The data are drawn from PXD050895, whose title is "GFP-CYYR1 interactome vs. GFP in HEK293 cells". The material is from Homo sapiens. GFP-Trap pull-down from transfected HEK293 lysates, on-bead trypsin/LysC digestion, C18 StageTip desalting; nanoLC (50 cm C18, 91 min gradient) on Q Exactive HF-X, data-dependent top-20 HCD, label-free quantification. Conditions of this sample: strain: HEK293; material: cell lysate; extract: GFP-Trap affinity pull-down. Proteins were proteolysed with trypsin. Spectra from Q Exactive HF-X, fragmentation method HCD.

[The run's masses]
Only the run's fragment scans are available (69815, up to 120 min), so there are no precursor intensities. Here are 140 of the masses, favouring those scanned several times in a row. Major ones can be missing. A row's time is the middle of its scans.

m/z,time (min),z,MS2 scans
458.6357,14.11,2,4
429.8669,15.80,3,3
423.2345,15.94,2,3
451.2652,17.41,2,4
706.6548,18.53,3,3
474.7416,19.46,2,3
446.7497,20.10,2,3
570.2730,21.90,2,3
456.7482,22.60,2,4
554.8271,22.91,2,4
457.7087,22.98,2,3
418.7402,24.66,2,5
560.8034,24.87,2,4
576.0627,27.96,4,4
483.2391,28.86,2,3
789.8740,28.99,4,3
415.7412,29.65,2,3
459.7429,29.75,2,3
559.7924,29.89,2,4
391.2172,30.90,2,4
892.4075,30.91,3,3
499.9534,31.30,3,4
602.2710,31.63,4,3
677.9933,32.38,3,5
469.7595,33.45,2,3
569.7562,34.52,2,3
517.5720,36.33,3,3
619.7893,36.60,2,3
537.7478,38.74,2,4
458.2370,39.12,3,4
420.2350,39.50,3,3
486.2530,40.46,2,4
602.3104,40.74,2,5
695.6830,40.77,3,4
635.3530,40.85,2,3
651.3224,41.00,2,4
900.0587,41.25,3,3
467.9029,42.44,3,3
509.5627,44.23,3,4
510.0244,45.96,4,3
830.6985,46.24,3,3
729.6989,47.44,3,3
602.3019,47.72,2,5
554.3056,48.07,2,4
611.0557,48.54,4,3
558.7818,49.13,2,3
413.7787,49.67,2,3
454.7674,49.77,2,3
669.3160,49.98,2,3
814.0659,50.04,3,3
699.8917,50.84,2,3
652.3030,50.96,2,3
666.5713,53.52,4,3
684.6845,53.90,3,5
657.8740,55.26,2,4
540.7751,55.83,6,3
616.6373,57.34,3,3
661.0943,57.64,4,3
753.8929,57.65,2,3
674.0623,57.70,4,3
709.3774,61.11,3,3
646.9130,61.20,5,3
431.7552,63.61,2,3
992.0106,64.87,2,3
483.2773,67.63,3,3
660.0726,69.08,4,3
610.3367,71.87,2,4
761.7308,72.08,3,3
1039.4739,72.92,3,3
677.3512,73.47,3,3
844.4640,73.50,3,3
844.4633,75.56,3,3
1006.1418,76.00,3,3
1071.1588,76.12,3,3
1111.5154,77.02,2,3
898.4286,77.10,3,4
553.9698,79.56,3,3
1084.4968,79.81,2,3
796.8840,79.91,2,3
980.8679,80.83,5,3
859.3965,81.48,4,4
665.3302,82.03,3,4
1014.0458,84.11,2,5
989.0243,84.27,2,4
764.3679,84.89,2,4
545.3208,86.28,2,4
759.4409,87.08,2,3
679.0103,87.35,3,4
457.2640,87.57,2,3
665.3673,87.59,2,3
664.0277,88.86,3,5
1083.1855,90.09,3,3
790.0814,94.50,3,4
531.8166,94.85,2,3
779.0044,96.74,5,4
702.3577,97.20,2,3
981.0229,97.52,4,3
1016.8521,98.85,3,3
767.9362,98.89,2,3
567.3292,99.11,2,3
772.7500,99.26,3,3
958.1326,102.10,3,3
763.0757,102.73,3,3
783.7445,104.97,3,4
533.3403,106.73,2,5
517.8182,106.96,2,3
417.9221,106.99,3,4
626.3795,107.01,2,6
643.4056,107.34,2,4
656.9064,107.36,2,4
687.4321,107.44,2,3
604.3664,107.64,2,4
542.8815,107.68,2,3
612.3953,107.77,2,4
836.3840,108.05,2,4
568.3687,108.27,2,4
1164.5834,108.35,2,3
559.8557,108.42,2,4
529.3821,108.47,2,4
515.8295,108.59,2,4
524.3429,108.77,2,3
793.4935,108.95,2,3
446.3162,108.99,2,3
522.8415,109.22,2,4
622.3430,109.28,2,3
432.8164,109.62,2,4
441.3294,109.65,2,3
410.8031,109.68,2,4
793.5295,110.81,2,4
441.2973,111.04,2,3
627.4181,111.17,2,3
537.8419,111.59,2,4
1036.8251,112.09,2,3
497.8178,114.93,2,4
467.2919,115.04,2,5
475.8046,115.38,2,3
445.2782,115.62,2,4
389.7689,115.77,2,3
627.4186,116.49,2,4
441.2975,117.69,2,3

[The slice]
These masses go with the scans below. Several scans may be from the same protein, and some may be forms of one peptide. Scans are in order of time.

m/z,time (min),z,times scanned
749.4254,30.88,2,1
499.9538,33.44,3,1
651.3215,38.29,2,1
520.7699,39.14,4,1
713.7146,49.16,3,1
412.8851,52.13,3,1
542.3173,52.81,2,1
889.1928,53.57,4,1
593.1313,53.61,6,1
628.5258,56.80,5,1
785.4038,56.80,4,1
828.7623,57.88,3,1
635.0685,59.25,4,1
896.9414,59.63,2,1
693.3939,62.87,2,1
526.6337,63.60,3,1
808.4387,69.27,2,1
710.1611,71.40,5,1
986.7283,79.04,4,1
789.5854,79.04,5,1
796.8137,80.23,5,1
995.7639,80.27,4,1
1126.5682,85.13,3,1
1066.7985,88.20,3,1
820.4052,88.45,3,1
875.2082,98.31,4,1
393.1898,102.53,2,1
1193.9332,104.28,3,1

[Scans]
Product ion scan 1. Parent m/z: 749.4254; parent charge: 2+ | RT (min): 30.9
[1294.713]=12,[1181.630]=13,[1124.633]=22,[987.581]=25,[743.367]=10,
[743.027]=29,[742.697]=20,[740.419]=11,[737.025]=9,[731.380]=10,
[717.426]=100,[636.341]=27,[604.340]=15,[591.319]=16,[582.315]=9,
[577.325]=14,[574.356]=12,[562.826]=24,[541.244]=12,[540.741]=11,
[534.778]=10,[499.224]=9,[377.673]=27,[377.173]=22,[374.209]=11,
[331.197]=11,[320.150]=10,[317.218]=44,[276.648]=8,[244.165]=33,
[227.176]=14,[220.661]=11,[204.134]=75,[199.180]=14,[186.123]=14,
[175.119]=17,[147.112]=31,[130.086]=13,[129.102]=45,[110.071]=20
Peaks accounted for: 147.112 y1, 204.134 y2, 317.218 y3, 574.356 y6, 987.581 y10, 1124.633 y11, 562.826 y11++, 636.341 y12++, 227.176 b2, 374.209 b3, 534.778 b10++, 1181.630 b11, 591.319 b11++, 1294.713 b12, 129.102 y1-H2O, 130.086 y1-NH3, 186.123 y2-H2O, 604.340 y12-CH4SO++, 582.315 b11-H2O++, 199.180 a2, 717.426 precursor-CH4SO++, 740.419 precursor-H2O++, 110.071 immonium H
What it could be:
- LLM[Oxidation]HGKEVGSIIGK (confidence 99%)
From: Poly(rC)-binding protein 1 (PCBP1, Q15365) (or a close relative)

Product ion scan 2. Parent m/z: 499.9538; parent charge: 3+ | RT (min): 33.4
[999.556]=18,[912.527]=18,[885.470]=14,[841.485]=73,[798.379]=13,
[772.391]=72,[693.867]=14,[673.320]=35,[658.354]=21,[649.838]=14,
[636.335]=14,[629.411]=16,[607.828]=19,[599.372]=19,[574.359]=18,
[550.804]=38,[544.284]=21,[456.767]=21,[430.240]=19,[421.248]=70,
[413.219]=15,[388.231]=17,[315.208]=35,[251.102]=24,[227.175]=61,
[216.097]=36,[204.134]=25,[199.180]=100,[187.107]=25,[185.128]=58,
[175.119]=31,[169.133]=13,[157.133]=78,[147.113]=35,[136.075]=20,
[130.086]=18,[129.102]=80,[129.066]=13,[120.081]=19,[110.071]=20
The same neutral mass as scan 1, at another charge, but 3 min later. The peaks in common include scan 1's b2, y1, y2, y6 and y12++.
Peaks accounted for: 147.113 y1, 204.134 y2, 574.359 y6, 636.335 y12++, 227.175 b2, 413.219 b7++, 129.102 y1-H2O, 130.086 y1-NH3, 187.107 y2-NH3, 199.180 a2, 110.071 immonium H
What it could be:
- LLM[Oxidation]HGKEVGSIIGK (confidence 90%)
From: Poly(rC)-binding protein 1 (PCBP1, Q15365) (or a close relative)
Apparently also in the isolation window: LATNTSAPDLKNVR/3 at m/z 500.61, with 175.119 y1, 185.128 b2, 388.231 y3, 629.411 y5, 841.485 y7, 912.527 y8, 999.556 y9

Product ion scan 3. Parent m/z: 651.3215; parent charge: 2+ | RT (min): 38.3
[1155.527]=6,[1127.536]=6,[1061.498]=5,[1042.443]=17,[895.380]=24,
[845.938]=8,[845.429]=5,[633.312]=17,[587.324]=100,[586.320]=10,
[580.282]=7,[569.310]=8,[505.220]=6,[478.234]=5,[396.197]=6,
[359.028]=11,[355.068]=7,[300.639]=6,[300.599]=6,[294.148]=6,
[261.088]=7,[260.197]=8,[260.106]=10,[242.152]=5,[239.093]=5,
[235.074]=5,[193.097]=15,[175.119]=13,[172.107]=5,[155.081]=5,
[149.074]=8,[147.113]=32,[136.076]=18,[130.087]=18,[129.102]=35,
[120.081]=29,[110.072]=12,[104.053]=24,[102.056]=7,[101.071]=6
Peaks accounted for: 147.113 y1, 260.197 y2, 895.380 b7, 1042.443 b8, 1155.527 b9, 129.102 y1-H2O, 130.087 y1-NH3, 1127.536 a9, 102.056 immonium E, 120.081 immonium F, 136.076 immonium Y
What it could be:
- RETYTEDFIK (confidence 90%)
From: Small ribosomal subunit protein uS9m (MRPS9, P82933)

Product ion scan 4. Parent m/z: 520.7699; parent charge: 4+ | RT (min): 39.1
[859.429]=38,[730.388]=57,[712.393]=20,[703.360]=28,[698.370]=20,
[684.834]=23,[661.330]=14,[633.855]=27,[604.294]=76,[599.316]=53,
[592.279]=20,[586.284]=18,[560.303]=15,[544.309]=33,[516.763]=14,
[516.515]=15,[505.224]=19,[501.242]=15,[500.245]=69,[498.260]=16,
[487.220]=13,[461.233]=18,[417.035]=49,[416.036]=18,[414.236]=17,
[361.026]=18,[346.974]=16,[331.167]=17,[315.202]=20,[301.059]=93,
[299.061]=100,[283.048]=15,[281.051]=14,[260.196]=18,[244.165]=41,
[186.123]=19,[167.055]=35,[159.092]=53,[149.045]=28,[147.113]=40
Peaks accounted for: 147.113 y1, 461.233 y4, 560.303 y5, 592.279 y10++, 684.834 y12++, 500.245 b4, 599.316 b5, 712.393 b6, 516.515 precursor-NH3++++, 501.242 internal KGWE, 159.092 immonium W, 516.763 precursor-NH3++++ isotope
What it could be:
- RVEDVLGKGWENHVEGQK (confidence 90%)
From: Cytoplasmic dynein 1 heavy chain 1 (DYNC1H1, Q14204)

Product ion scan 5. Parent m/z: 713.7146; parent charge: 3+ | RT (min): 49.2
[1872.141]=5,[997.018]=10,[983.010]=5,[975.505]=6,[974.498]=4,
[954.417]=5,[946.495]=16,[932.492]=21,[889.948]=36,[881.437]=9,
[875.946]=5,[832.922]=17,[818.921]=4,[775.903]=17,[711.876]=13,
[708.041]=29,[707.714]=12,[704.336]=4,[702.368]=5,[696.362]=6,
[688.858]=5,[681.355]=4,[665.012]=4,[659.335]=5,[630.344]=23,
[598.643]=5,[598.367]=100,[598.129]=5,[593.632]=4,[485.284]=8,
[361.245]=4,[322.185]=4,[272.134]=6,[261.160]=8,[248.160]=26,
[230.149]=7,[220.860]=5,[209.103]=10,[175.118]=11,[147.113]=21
Peaks accounted for: 147.113 y1, 248.160 y2, 361.245 y3, 272.134 b2, 630.344 b11++, 711.876 b12++, 775.903 b13++, 832.922 b14++, 889.948 b15++, 946.495 b16++, 997.018 b17++, 230.149 y2-H2O, 983.010 y17-H2O++, 881.437 b15-NH3++, 707.714 precursor-H2O+++, 708.041 precursor-NH3+++
What it could be:
- RDAYVSRLNAIYQNNLTK (confidence 90%)
From: Glutathione reductase, mitochondrial (GSR, P00390)

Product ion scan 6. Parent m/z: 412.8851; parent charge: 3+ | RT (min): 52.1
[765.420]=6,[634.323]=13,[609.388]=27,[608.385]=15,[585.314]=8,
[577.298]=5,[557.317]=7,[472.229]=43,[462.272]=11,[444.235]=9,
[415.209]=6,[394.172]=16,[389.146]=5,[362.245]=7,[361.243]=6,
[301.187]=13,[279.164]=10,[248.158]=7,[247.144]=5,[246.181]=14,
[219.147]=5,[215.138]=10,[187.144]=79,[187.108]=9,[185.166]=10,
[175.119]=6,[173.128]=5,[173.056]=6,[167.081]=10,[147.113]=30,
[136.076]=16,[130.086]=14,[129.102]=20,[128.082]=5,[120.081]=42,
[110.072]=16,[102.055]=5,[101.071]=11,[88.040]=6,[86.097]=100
Peaks accounted for: 147.113 y1, 246.181 y2, 462.272 y4, 577.298 y5, 634.323 y6, 129.102 y1-H2O, 130.086 y1-NH3, 415.209 b3-H2O, 472.229 b4-H2O, 585.314 b5-H2O, 102.055 a1, 173.056 internal GD, 389.146 internal LGDC, 86.097 immonium L/I, 88.040 immonium D, 120.081 immonium F
What it could be:
- EFRGLGDCLVK (confidence 99%)
From: ADP/ATP translocase 2 (SLC25A5, P05141) (or a close relative)

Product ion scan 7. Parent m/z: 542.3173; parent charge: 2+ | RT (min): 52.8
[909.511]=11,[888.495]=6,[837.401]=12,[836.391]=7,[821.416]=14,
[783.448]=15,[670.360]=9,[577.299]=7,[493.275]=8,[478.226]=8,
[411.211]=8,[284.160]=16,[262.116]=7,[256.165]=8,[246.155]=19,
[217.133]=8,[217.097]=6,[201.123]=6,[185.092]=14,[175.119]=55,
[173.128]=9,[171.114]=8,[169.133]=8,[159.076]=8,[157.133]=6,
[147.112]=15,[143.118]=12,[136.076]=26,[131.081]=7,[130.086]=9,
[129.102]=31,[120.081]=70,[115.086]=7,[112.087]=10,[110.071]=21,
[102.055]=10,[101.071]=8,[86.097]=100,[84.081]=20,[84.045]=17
Peaks accounted for: 175.119 y1, 185.092 b2, 284.160 b3, 909.511 b8, 670.360 y5-NH3, 783.448 y6-NH3, 256.165 a3, 84.045 immonium E-H2O, 86.097 immonium L/I, 101.071 immonium Q, 102.055 immonium E, 112.087 immonium R-NH3
What it could be:
- [Acetyl]-AAVLQRVER (confidence 90%)
From: Endoribonuclease LACTB2 (LACTB2, Q53H82)

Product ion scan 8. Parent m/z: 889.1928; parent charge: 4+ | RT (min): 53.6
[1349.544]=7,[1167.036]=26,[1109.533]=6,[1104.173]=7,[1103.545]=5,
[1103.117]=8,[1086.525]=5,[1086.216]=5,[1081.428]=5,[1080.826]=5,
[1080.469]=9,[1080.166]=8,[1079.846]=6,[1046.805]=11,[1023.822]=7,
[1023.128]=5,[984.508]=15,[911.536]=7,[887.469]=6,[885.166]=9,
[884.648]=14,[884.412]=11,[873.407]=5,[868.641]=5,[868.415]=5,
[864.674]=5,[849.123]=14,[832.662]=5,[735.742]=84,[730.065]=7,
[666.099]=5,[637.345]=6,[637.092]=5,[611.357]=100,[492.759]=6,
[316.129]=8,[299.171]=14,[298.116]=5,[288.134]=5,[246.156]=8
Peaks accounted for: 911.536 y8, 611.357 y11++, 1103.117 y19++, 735.742 y19+++, 849.123 y23+++, 887.469 y24+++, 1023.822 y27+++, 299.171 b3, 1349.544 b12, 1109.533 b19++, 1167.036 b20++
What it could be:
- VQAWYMDDAPGDPRQPHRPDPGRPVGLEQLR (confidence 90%)
From: Acireductone dioxygenase (ADI1, Q9BV57)

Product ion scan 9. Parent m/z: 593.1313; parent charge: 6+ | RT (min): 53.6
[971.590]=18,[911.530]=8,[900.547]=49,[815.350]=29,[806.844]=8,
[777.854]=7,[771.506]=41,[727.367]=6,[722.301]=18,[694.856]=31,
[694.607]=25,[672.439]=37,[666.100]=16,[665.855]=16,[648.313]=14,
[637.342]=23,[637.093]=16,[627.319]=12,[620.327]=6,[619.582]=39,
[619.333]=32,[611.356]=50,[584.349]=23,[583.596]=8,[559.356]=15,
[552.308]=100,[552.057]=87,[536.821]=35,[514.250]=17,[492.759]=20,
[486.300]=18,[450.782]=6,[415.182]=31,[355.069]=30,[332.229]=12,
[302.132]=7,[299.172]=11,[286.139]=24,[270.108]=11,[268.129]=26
The same neutral mass as scan 8, at another charge and at about the same time. Recurring here: scan 8's b3, y8 and y11++.
Peaks accounted for: 911.530 y8, 611.356 y11++, 299.172 b3, 648.313 b5
What it could be:
- VQAWYMDDAPGDPRQPHRPDPGRPVGLEQLR (confidence 60%)
- something else (confidence 40%)
From: Acireductone dioxygenase (ADI1, Q9BV57), if the peptide is right

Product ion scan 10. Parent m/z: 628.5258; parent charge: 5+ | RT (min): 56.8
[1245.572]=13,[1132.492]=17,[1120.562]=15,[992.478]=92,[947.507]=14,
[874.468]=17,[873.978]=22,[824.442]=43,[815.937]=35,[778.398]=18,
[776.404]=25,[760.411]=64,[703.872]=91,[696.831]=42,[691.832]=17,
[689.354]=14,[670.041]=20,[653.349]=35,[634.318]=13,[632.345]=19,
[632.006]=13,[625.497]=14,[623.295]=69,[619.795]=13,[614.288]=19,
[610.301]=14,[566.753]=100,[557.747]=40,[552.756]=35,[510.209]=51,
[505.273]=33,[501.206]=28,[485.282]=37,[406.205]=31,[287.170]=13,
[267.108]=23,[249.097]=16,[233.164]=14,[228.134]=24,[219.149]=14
Peaks accounted for: 406.205 y4, 505.273 y5, 634.318 y6, 992.478 y9, 1120.562 y10, 653.349 y12++, 703.872 y13++, 760.411 y14++, 824.442 y15++, 873.978 y16++, 947.507 y17++, 632.006 y17+++, 267.108 b2, 510.209 b9++, 1132.492 b10, 566.753 b10++, 1245.572 b11, 623.295 b11++, 696.831 b12++, 815.937 y15-NH3++, 249.097 b2-H2O, 501.206 b9-H2O++, 557.747 b10-H2O++, 614.288 b11-H2O++, 228.134 internal NL, 287.170 internal TGK, 632.345 y17+++ isotope
What it could be:
- EHLGHESDNLLFVQITGKKPNFEVGSSR (confidence 99%)
From: Anamorsin (CIAPIN1, Q6FI81)

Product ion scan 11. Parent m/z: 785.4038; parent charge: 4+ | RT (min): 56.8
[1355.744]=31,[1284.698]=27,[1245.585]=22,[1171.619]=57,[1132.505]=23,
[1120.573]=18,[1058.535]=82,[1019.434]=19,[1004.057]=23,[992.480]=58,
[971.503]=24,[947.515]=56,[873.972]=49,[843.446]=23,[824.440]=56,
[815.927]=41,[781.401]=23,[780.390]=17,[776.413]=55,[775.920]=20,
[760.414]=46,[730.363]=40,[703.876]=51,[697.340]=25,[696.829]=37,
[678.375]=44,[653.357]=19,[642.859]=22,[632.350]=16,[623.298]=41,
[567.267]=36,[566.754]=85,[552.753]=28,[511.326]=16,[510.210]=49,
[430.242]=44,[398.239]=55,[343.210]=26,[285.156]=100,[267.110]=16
The same neutral mass as scan 10, at another charge and at about the same time. Recurring here: scan 10's y9, y10, y12++, y13++, y14++, y15++, y16++ and y17++.
Peaks accounted for: 992.480 y9, 1120.573 y10, 653.357 y12++, 703.876 y13++, 760.414 y14++, 824.440 y15++, 873.972 y16++, 947.515 y17++, 1004.057 y18++, 267.110 b2, 1019.434 b9, 510.210 b9++, 1132.505 b10, 566.754 b10++, 1245.585 b11, 623.298 b11++, 696.829 b12++, 815.927 y15-NH3++
What it could be:
- EHLGHESDNLLFVQITGKKPNFEVGSSR (confidence 90%)
From: Anamorsin (CIAPIN1, Q6FI81)
Apparently also in the isolation window: NVALLSQLYHSPAR/2 at m/z 784.93, with 285.156 b3, 343.210 y3, 398.239 b4, 430.242 y4, 511.326 b5, 730.363 y6, 843.446 y7, 971.503 y8, 1058.535 y9, 1171.619 y10, 1284.698 y11, 1355.744 y12

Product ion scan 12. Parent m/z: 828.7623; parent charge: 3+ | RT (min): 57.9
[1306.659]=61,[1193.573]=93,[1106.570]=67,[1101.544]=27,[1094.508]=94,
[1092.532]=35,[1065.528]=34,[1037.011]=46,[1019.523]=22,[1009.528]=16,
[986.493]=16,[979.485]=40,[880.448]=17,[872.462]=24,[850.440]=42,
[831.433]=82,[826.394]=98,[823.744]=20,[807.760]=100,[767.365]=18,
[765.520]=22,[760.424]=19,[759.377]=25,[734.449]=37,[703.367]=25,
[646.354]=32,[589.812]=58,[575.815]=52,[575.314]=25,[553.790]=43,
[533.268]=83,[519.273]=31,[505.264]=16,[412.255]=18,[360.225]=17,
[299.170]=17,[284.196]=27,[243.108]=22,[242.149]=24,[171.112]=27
Peaks accounted for: 360.225 y3, 575.314 y5, 703.367 y6, 850.440 y7, 979.485 y8, 1094.508 y9, 1193.573 y10, 1306.659 y11, 986.493 y17++, 1037.011 y18++, 171.112 b2, 284.196 b3, 412.255 b4, 1065.528 b10, 533.268 b10++, 589.812 b11++, 646.354 b12++, 1092.532 y19-NH3++, 242.149 internal IQ, 243.108 internal QN, 299.170 internal GIQ
What it could be:
- LGIQTDDKGHIIVDEFQNTNVK (confidence 99%)
From: Glutathione reductase, mitochondrial (GSR, P00390)

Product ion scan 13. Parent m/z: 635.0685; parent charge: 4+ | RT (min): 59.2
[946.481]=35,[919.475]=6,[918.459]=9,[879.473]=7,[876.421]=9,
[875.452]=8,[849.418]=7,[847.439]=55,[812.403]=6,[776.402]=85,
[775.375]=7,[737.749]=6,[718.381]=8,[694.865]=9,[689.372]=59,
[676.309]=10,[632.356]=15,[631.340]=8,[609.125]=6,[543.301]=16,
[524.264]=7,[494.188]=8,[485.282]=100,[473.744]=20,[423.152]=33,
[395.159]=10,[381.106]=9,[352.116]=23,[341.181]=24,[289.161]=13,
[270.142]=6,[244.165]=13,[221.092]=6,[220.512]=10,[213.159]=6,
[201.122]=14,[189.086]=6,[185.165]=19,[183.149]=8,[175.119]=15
Peaks accounted for: 718.381 y6, 849.418 y7, 946.481 y8, 473.744 y8++, 524.264 y9++, 221.092 b2, 201.122 y4-NH3++
What it could be:
- YGIENVKTYSTSFTPMYHAVTK (confidence 60%)
- something else (confidence 40%)
From: Glutathione reductase, mitochondrial (GSR, P00390), if the peptide is right

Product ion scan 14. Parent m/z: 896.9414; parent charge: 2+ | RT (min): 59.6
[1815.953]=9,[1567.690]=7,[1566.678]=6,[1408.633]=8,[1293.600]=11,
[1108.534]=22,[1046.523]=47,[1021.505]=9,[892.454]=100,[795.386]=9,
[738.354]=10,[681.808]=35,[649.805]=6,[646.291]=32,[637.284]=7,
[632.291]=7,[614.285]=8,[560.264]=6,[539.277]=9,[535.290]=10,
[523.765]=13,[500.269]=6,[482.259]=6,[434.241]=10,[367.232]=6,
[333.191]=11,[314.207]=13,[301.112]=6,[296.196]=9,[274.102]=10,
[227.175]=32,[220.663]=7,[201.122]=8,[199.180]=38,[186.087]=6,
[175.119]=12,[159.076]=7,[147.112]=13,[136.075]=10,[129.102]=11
Peaks accounted for: 147.112 y1, 333.191 y2, 434.241 y3, 535.290 y4, 892.454 y7, 1021.505 y8, 1108.534 y9, 1293.600 y11, 1408.633 y12, 1566.678 y14, 227.175 b2, 314.207 b3, 500.269 b5, 129.102 y1-H2O, 296.196 b3-H2O, 367.232 b4-H2O, 482.259 b5-H2O, 539.277 b6-H2O, 199.180 a2, 159.076 internal SA, 186.087 internal GQ, 201.122 internal LS, 274.102 internal SAD, 301.112 internal DGQ, 136.075 immonium Y, 1567.690 y14 isotope
What it could be:
- LLSADGQSEPPYTTWK (confidence 99%)
From: Nocturnin (NOCT, Q9UK39)

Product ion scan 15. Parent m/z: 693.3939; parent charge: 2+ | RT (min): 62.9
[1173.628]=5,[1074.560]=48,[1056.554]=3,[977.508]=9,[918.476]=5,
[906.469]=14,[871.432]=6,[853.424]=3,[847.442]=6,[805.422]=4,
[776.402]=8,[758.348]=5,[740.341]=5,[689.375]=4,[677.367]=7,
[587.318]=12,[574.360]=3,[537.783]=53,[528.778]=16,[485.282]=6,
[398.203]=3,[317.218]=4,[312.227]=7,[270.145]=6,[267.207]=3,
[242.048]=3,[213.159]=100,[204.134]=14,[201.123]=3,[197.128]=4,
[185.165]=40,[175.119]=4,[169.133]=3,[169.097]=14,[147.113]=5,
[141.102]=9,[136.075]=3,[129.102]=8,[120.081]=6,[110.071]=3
Peaks accounted for: 147.113 y1, 204.134 y2, 317.218 y3, 574.360 y6, 677.367 y7, 805.422 y8, 906.469 y9, 977.508 y10, 1074.560 y11, 537.783 y11++, 1173.628 y12, 587.318 y12++, 213.159 b2, 312.227 b3, 129.102 y1-H2O, 1056.554 y11-H2O, 528.778 y11-H2O++, 185.165 a2, 141.102 internal PA-CO, 169.097 internal PA, 169.133 internal VP-CO, 197.128 internal VP, 201.123 internal SL, 270.145 internal PAT, 398.203 internal PATQ
What it could be:
- LVVPATQCGSLIGK (confidence 99%)
From: Poly(rC)-binding protein 1 (PCBP1, Q15365)

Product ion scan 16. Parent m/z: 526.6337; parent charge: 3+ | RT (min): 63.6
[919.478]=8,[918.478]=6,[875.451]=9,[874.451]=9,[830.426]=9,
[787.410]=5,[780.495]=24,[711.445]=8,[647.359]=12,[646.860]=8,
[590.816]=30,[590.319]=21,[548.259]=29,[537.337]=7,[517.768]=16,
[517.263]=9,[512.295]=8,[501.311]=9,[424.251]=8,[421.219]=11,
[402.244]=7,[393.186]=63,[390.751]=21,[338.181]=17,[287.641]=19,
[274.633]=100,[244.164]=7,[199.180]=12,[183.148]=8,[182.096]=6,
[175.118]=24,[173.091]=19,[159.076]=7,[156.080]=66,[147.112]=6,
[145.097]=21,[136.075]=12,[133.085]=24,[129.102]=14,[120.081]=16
Peaks accounted for: 175.118 y1, 590.319 y10++, 646.860 y11++, 173.091 b2, 145.097 a2, 136.075 immonium Y, 590.816 y10++ isotope, 647.359 y11++ isotope
What it could be:
- TALIYSDGLKEVLR (confidence 90%)
From: Kinetochore-associated protein 1 (KNTC1, P50748)

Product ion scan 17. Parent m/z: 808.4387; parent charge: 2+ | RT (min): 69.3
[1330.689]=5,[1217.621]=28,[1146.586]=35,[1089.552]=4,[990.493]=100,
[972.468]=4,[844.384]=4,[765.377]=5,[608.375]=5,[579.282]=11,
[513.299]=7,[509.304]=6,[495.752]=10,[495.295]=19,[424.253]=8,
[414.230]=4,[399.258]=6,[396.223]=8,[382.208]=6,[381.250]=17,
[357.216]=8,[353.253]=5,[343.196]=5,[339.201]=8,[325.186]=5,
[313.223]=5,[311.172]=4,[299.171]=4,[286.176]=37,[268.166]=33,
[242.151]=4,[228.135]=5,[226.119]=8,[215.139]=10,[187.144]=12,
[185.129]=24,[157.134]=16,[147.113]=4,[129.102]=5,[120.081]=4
Peaks accounted for: 147.113 y1, 579.282 y5, 765.377 y7, 990.493 y9, 495.752 y9++, 1089.552 y10, 1146.586 y11, 1217.621 y12, 1330.689 y13, 185.129 b2, 286.176 b3, 399.258 b4, 129.102 y1-H2O, 268.166 b3-H2O, 381.250 b4-H2O, 509.304 b6-H2O, 608.375 b7-H2O, 157.134 a2, 187.144 internal IT-CO, 215.139 internal IT, 226.119 internal PQ, 228.135 internal AGV, 242.151 internal IAG, 325.186 internal VPQ, 343.196 internal TIAG, 382.208 internal GVPQ
What it could be:
- AITIAGVPQSVTECVK (confidence 99%)
From: Poly(rC)-binding protein 1 (PCBP1, Q15365)

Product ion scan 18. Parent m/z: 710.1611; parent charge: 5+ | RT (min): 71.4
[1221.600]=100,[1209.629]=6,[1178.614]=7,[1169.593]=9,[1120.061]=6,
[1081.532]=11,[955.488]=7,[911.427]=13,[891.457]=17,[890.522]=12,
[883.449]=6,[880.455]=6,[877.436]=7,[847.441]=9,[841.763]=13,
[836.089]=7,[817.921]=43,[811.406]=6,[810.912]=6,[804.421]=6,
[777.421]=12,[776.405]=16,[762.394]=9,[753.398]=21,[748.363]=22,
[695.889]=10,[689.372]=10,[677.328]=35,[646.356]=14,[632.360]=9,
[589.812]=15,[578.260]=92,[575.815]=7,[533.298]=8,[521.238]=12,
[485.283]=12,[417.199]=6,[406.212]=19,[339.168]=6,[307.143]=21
Peaks accounted for: 307.143 y3, 406.212 y4, 521.238 y5, 578.260 y6, 677.328 y7, 339.168 y7++, 748.363 y8, 911.427 y9, 1081.532 y11, 1209.629 y12, 762.394 y15++, 883.449 y17++, 1178.614 b11, 589.812 b11++, 646.356 b12++, 695.889 b13++, 753.398 b14++, 817.921 b15++, 891.457 b16++, 955.488 b17++, 1120.061 b20++, 1169.593 b21++, 841.763 b23+++, 810.912 y16-NH3++
What it could be:
- LGIQTDDKGHIIVDEFQNTNVKGIYAVGDVCGK (confidence 99%)
From: Glutathione reductase, mitochondrial (GSR, P00390)

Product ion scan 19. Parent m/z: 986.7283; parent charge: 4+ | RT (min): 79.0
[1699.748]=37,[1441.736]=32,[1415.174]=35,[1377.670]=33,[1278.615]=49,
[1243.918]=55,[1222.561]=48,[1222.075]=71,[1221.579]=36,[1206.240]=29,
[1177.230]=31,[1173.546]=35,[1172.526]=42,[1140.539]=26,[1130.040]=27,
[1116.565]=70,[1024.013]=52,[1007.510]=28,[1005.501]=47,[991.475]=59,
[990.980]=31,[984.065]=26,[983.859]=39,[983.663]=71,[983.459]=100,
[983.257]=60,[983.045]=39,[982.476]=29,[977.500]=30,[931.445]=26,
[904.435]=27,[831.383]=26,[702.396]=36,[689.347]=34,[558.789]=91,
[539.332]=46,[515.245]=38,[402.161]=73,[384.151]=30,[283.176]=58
Peaks accounted for: 1116.565 y9, 558.789 y9++, 1441.736 y12, 1024.013 y17++, 1130.040 y19++, 1173.546 y20++, 1243.918 y33+++, 982.476 precursor-NH3++++, 689.347 internal PEYLVS
What it could be:
- TLNSSAASQHPEYLVSPDPEHLEPIDPKELLEECR (confidence 60%)
- something else (confidence 40%)
From: Nocturnin (NOCT, Q9UK39), if the peptide is right

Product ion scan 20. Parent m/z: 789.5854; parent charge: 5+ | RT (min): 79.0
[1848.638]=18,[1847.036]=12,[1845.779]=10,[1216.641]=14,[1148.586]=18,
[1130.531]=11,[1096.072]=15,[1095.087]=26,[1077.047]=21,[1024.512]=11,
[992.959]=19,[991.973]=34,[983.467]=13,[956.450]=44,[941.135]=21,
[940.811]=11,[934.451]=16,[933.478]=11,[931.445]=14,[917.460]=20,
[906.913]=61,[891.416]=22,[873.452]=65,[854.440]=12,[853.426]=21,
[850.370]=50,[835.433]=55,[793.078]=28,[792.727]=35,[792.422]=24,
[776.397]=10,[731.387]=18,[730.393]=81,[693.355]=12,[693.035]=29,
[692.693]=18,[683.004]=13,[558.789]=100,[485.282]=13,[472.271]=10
Peaks accounted for: 891.416 y7, 558.789 y9++, 683.004 y17+++, 853.426 y22+++
What it could be:
- TLNSSAASQHPEYLVSPDPEHLEPIDPKELLEECR (confidence 60%)
- something else (confidence 40%)
From: Nocturnin (NOCT, Q9UK39), if the peptide is right

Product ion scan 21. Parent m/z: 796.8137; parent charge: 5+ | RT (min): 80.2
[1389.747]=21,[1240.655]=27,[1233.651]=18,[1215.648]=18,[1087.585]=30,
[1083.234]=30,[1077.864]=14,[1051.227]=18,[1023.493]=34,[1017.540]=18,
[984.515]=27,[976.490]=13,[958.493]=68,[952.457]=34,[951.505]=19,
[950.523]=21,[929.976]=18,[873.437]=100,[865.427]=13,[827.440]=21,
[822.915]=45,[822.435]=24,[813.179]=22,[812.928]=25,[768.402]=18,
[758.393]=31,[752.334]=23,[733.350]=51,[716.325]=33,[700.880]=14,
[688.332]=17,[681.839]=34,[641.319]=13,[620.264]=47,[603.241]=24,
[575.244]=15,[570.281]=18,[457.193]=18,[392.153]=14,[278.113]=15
Peaks accounted for: 822.435 y7, 950.523 y8, 1087.585 y9, 700.880 y12++, 758.393 y13++, 822.915 y14++, 873.437 y15++, 929.976 y16++, 958.493 y17++, 1240.655 y23++, 827.440 y23+++, 1083.234 y30+++, 620.264 b5, 733.350 b6, 603.241 b5-NH3, 716.325 b6-NH3, 278.113 internal YN, 392.153 internal YNN
What it could be:
- LDYNNIPTVVFSHPPIGTVGLTEDEAIHKYGIENVK (confidence 90%)
From: Glutathione reductase, mitochondrial (GSR, P00390)

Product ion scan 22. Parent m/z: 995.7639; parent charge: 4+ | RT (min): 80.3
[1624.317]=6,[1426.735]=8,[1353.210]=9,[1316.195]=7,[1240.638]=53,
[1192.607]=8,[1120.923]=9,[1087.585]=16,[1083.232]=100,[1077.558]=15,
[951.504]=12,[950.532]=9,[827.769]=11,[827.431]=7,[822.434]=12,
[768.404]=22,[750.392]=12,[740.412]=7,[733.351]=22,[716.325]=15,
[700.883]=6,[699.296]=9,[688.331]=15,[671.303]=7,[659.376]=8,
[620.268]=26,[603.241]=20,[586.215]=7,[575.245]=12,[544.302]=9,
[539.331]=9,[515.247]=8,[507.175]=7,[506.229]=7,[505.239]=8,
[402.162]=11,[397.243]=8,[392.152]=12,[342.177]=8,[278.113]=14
Same neutral mass as scan 21, at another charge and at about the same time. Shared peaks include scan 21's b6, y7, y8, y9, y12++, y23++, y23+++ and y30+++.
Peaks accounted for: 659.376 y6, 822.434 y7, 950.532 y8, 1087.585 y9, 544.302 y9++, 700.883 y12++, 1240.638 y23++, 827.431 y23+++, 1083.232 y30+++, 1120.923 y31+++, 506.229 b4, 620.268 b5, 733.351 b6, 603.241 b5-NH3, 716.325 b6-NH3, 278.113 internal YN, 342.177 internal NNI, 397.243 internal PTVV, 505.239 internal YNNI, 827.769 y23+++ isotope
What it could be:
- LDYNNIPTVVFSHPPIGTVGLTEDEAIHKYGIENVK (confidence 90%)
From: Glutathione reductase, mitochondrial (GSR, P00390)

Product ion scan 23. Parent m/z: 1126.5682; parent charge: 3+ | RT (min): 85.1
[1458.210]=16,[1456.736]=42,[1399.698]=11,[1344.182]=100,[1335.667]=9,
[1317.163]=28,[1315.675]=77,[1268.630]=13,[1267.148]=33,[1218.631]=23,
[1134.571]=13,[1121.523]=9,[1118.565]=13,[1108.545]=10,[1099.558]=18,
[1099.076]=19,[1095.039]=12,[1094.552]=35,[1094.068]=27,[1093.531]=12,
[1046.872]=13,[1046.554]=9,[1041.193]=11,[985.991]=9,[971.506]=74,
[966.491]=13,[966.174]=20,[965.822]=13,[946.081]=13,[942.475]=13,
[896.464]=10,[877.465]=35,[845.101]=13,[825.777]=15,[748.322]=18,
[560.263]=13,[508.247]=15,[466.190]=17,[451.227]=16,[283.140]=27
Peaks accounted for: 1099.076 y23++, 1134.571 y24++, 1218.631 y26++, 1267.148 y27++, 1315.675 y28++, 1344.182 y29++, 1456.736 y31++, 466.190 b4, 748.322 b7, 971.506 y11-NH3, 1335.667 y29-NH3++, 1399.698 y30-NH3++, 451.227 internal PQPQ, 508.247 internal PQPQG
What it could be:
- [Gln->pyro-Glu]-QEPQPQGPPPAAGAVASYDYLVIGGGSGGLASARR (confidence 60%)
- something else (confidence 40%)
From: Glutathione reductase, mitochondrial (GSR, P00390), if the peptide is right

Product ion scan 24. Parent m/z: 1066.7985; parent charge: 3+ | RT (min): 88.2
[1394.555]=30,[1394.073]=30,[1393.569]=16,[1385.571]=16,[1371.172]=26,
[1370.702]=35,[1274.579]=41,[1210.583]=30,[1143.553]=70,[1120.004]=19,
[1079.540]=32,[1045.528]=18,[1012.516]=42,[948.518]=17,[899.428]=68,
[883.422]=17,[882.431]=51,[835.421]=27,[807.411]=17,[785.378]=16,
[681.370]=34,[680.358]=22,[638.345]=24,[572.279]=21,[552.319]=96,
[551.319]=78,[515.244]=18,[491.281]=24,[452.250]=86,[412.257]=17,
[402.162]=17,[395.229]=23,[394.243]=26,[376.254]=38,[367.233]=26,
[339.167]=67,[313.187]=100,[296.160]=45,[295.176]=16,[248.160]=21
Peaks accounted for: 248.160 y2, 376.254 y3, 491.281 y4, 638.345 y5, 785.378 y6, 899.428 y7, 1012.516 y8, 1143.553 y9, 572.279 y9++, 296.160 b3, 395.229 b4, 948.518 y8-CH4SO, 1393.569 y23-H2O++, 1394.073 y23-NH3++, 367.233 a4
What it could be:
- [Gln->pyro-Glu]-QALVNCNWSSFNDETCLM[Oxidation]MINM[Oxidation]FDKTK (confidence 85%)
- something else (confidence 15%)
From: Peflin (PEF1, Q9UBV8)

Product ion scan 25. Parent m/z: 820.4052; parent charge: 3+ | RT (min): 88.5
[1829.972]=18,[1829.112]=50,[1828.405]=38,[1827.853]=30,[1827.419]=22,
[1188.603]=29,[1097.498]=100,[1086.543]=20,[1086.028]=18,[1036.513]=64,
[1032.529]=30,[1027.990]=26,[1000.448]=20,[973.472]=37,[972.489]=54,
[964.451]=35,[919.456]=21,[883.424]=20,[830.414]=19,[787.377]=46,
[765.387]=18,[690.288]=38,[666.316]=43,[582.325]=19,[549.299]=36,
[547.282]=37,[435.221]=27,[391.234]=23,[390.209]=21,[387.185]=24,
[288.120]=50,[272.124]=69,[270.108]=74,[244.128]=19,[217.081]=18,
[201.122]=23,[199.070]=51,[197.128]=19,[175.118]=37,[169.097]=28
Peaks accounted for: 175.118 y1, 666.316 y6, 765.387 y7, 830.414 y14++, 972.489 y17++, 1036.513 y18++, 217.081 b2, 288.120 b3, 387.185 b4, 1027.990 y18-NH3++, 199.070 b2-H2O, 270.108 b3-H2O
What it could be:
- DTAVQGNIRLSFEDFVTMTASR picked at isotope +1 (confidence 90%)
From: Peflin (PEF1, Q9UBV8)

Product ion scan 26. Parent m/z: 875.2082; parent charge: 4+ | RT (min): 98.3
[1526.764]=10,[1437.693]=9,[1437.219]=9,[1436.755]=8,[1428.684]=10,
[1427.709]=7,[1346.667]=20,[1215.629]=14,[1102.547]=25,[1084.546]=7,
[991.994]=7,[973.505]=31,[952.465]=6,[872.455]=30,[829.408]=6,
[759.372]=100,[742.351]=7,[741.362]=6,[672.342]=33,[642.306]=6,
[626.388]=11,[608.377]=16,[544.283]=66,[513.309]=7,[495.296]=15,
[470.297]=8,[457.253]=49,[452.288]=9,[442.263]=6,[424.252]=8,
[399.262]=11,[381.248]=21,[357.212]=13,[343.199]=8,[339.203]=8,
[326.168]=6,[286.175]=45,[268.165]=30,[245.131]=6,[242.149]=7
Peaks accounted for: none
What it could be: unassigned

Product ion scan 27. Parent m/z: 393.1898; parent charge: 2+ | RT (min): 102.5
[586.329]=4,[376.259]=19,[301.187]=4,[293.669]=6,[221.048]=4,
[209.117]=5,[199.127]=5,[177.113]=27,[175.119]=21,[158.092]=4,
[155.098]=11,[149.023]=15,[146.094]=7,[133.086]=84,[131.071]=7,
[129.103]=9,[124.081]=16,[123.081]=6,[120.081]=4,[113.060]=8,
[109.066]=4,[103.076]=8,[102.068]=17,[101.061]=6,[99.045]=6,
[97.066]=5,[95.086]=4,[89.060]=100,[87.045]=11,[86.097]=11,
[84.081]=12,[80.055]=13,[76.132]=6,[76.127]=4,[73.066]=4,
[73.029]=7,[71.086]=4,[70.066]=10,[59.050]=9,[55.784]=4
Peaks accounted for: 175.119 y1, 158.092 y1-NH3, 70.066 immonium P
What it could be:
- GPQQPCR (confidence 60%)
- something else (confidence 40%)
From: Isoform 3 of Pyruvate kinase PKM (PKM, P14618-3), if the peptide is right

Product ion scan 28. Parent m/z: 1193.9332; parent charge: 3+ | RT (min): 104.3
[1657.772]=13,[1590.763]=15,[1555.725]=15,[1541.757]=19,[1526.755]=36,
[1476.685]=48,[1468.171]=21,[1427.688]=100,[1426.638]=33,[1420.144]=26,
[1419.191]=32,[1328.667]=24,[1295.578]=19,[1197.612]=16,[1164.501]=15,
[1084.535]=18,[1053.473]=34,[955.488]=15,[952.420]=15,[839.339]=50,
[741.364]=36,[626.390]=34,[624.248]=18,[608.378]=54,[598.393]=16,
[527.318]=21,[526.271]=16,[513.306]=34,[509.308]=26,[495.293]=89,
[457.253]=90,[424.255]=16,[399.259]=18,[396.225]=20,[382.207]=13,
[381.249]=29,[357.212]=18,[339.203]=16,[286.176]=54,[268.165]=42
Peaks accounted for: 457.253 y4, 624.248 y5, 839.339 y7, 952.420 y8, 1053.473 y9, 1426.638 y12, 286.176 b3, 399.259 b4, 527.318 b6, 626.390 b7, 526.271 y5-H3PO4, 741.364 y7-H3PO4, 955.488 y9-H3PO4, 1084.535 y10-H3PO4, 1164.501 y10-H2O, 1197.612 y11-H3PO4, 1328.667 y12-H3PO4, 268.165 b3-H2O, 381.249 b4-H2O, 509.308 b6-H2O, 608.378 b7-H2O, 598.393 a7, 382.207 internal GVPQ
What it could be:
- AITIAGVPQSVTECVKQICLVMLETLSQS[Phospho]PQGR (confidence 90%)
From: Poly(rC)-binding protein 1 (PCBP1, Q15365)

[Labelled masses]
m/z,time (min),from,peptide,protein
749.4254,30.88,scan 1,LLM[Oxidation]HGKEVGSIIGK,PCBP1 (or a close relative)
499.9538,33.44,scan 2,LLM[Oxidation]HGKEVGSIIGK,PCBP1 (or a close relative)
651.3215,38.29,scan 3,RETYTEDFIK,MRPS9
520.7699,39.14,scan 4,RVEDVLGKGWENHVEGQK,DYNC1H1
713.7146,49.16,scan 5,RDAYVSRLNAIYQNNLTK,GSR
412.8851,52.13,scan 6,EFRGLGDCLVK,SLC25A5 (or a close relative)
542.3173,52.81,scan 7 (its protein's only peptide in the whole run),[Acetyl]-AAVLQRVER,LACTB2 (rests on one peptide)
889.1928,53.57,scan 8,VQAWYMDDAPGDPRQPHRPDPGRPVGLEQLR,ADI1
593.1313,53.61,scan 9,VQAWYMDDAPGDPRQPHRPDPGRPVGLEQLR (uncertain),"ADI1, if the peptide is right"
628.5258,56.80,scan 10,EHLGHESDNLLFVQITGKKPNFEVGSSR,CIAPIN1
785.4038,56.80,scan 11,EHLGHESDNLLFVQITGKKPNFEVGSSR,CIAPIN1
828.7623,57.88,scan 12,LGIQTDDKGHIIVDEFQNTNVK,GSR
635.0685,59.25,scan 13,YGIENVKTYSTSFTPMYHAVTK (uncertain),"GSR, if the peptide is right"
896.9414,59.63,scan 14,LLSADGQSEPPYTTWK,NOCT
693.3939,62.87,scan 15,LVVPATQCGSLIGK,PCBP1
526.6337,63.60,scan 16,TALIYSDGLKEVLR,KNTC1
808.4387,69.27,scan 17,AITIAGVPQSVTECVK,PCBP1
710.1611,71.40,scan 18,LGIQTDDKGHIIVDEFQNTNVKGIYAVGDVCGK,GSR
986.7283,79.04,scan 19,TLNSSAASQHPEYLVSPDPEHLEPIDPKELLEECR (uncertain),"NOCT, if the peptide is right"
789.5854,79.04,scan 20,TLNSSAASQHPEYLVSPDPEHLEPIDPKELLEECR (uncertain),"NOCT, if the peptide is right"
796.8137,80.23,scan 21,LDYNNIPTVVFSHPPIGTVGLTEDEAIHKYGIENVK,GSR
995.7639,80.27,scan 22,LDYNNIPTVVFSHPPIGTVGLTEDEAIHKYGIENVK,GSR
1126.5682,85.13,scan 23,[Gln->pyro-Glu]-QEPQPQGPPPAAGAVASYDYLVIGGGSGGLASARR (uncertain),"GSR, if the peptide is right"
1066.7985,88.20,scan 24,[Gln->pyro-Glu]-QALVNCNWSSFNDETCLM[Oxidation]MINM[Oxidation]FDKTK,PEF1
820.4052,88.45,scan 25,DTAVQGNIRLSFEDFVTMTASR picked at isotope +1,PEF1
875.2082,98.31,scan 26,unknown,-
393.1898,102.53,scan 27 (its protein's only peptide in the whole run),GPQQPCR (uncertain),"PKM, if the peptide is right (rests on one peptide)"
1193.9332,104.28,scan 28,AITIAGVPQSVTECVKQICLVMLETLSQS[Phospho]PQGR,PCBP1

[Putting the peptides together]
- Scans 1, 2, 15, 17 and 28: 4 peptides of Poly(rC)-binding protein 1 (PCBP1, Q15365). These scans cover residues 18-31, 102-115 and 145-177 of its 356 residues. 1 of the peptides could also come from a close relative.
- Scans 5, 12, 18, 21 and 22: 4 peptides of Glutathione reductase, mitochondrial (GSR, P00390). These scans cover residues 147-164, 347-379 and 406-441 of its 522 residues. Scans 13 and 23 may belong here too.
- Scans 24 and 25: 2 peptides of Peflin (PEF1, Q9UBV8). These scans cover residues 141-167 and 261-282 of its 284 residues.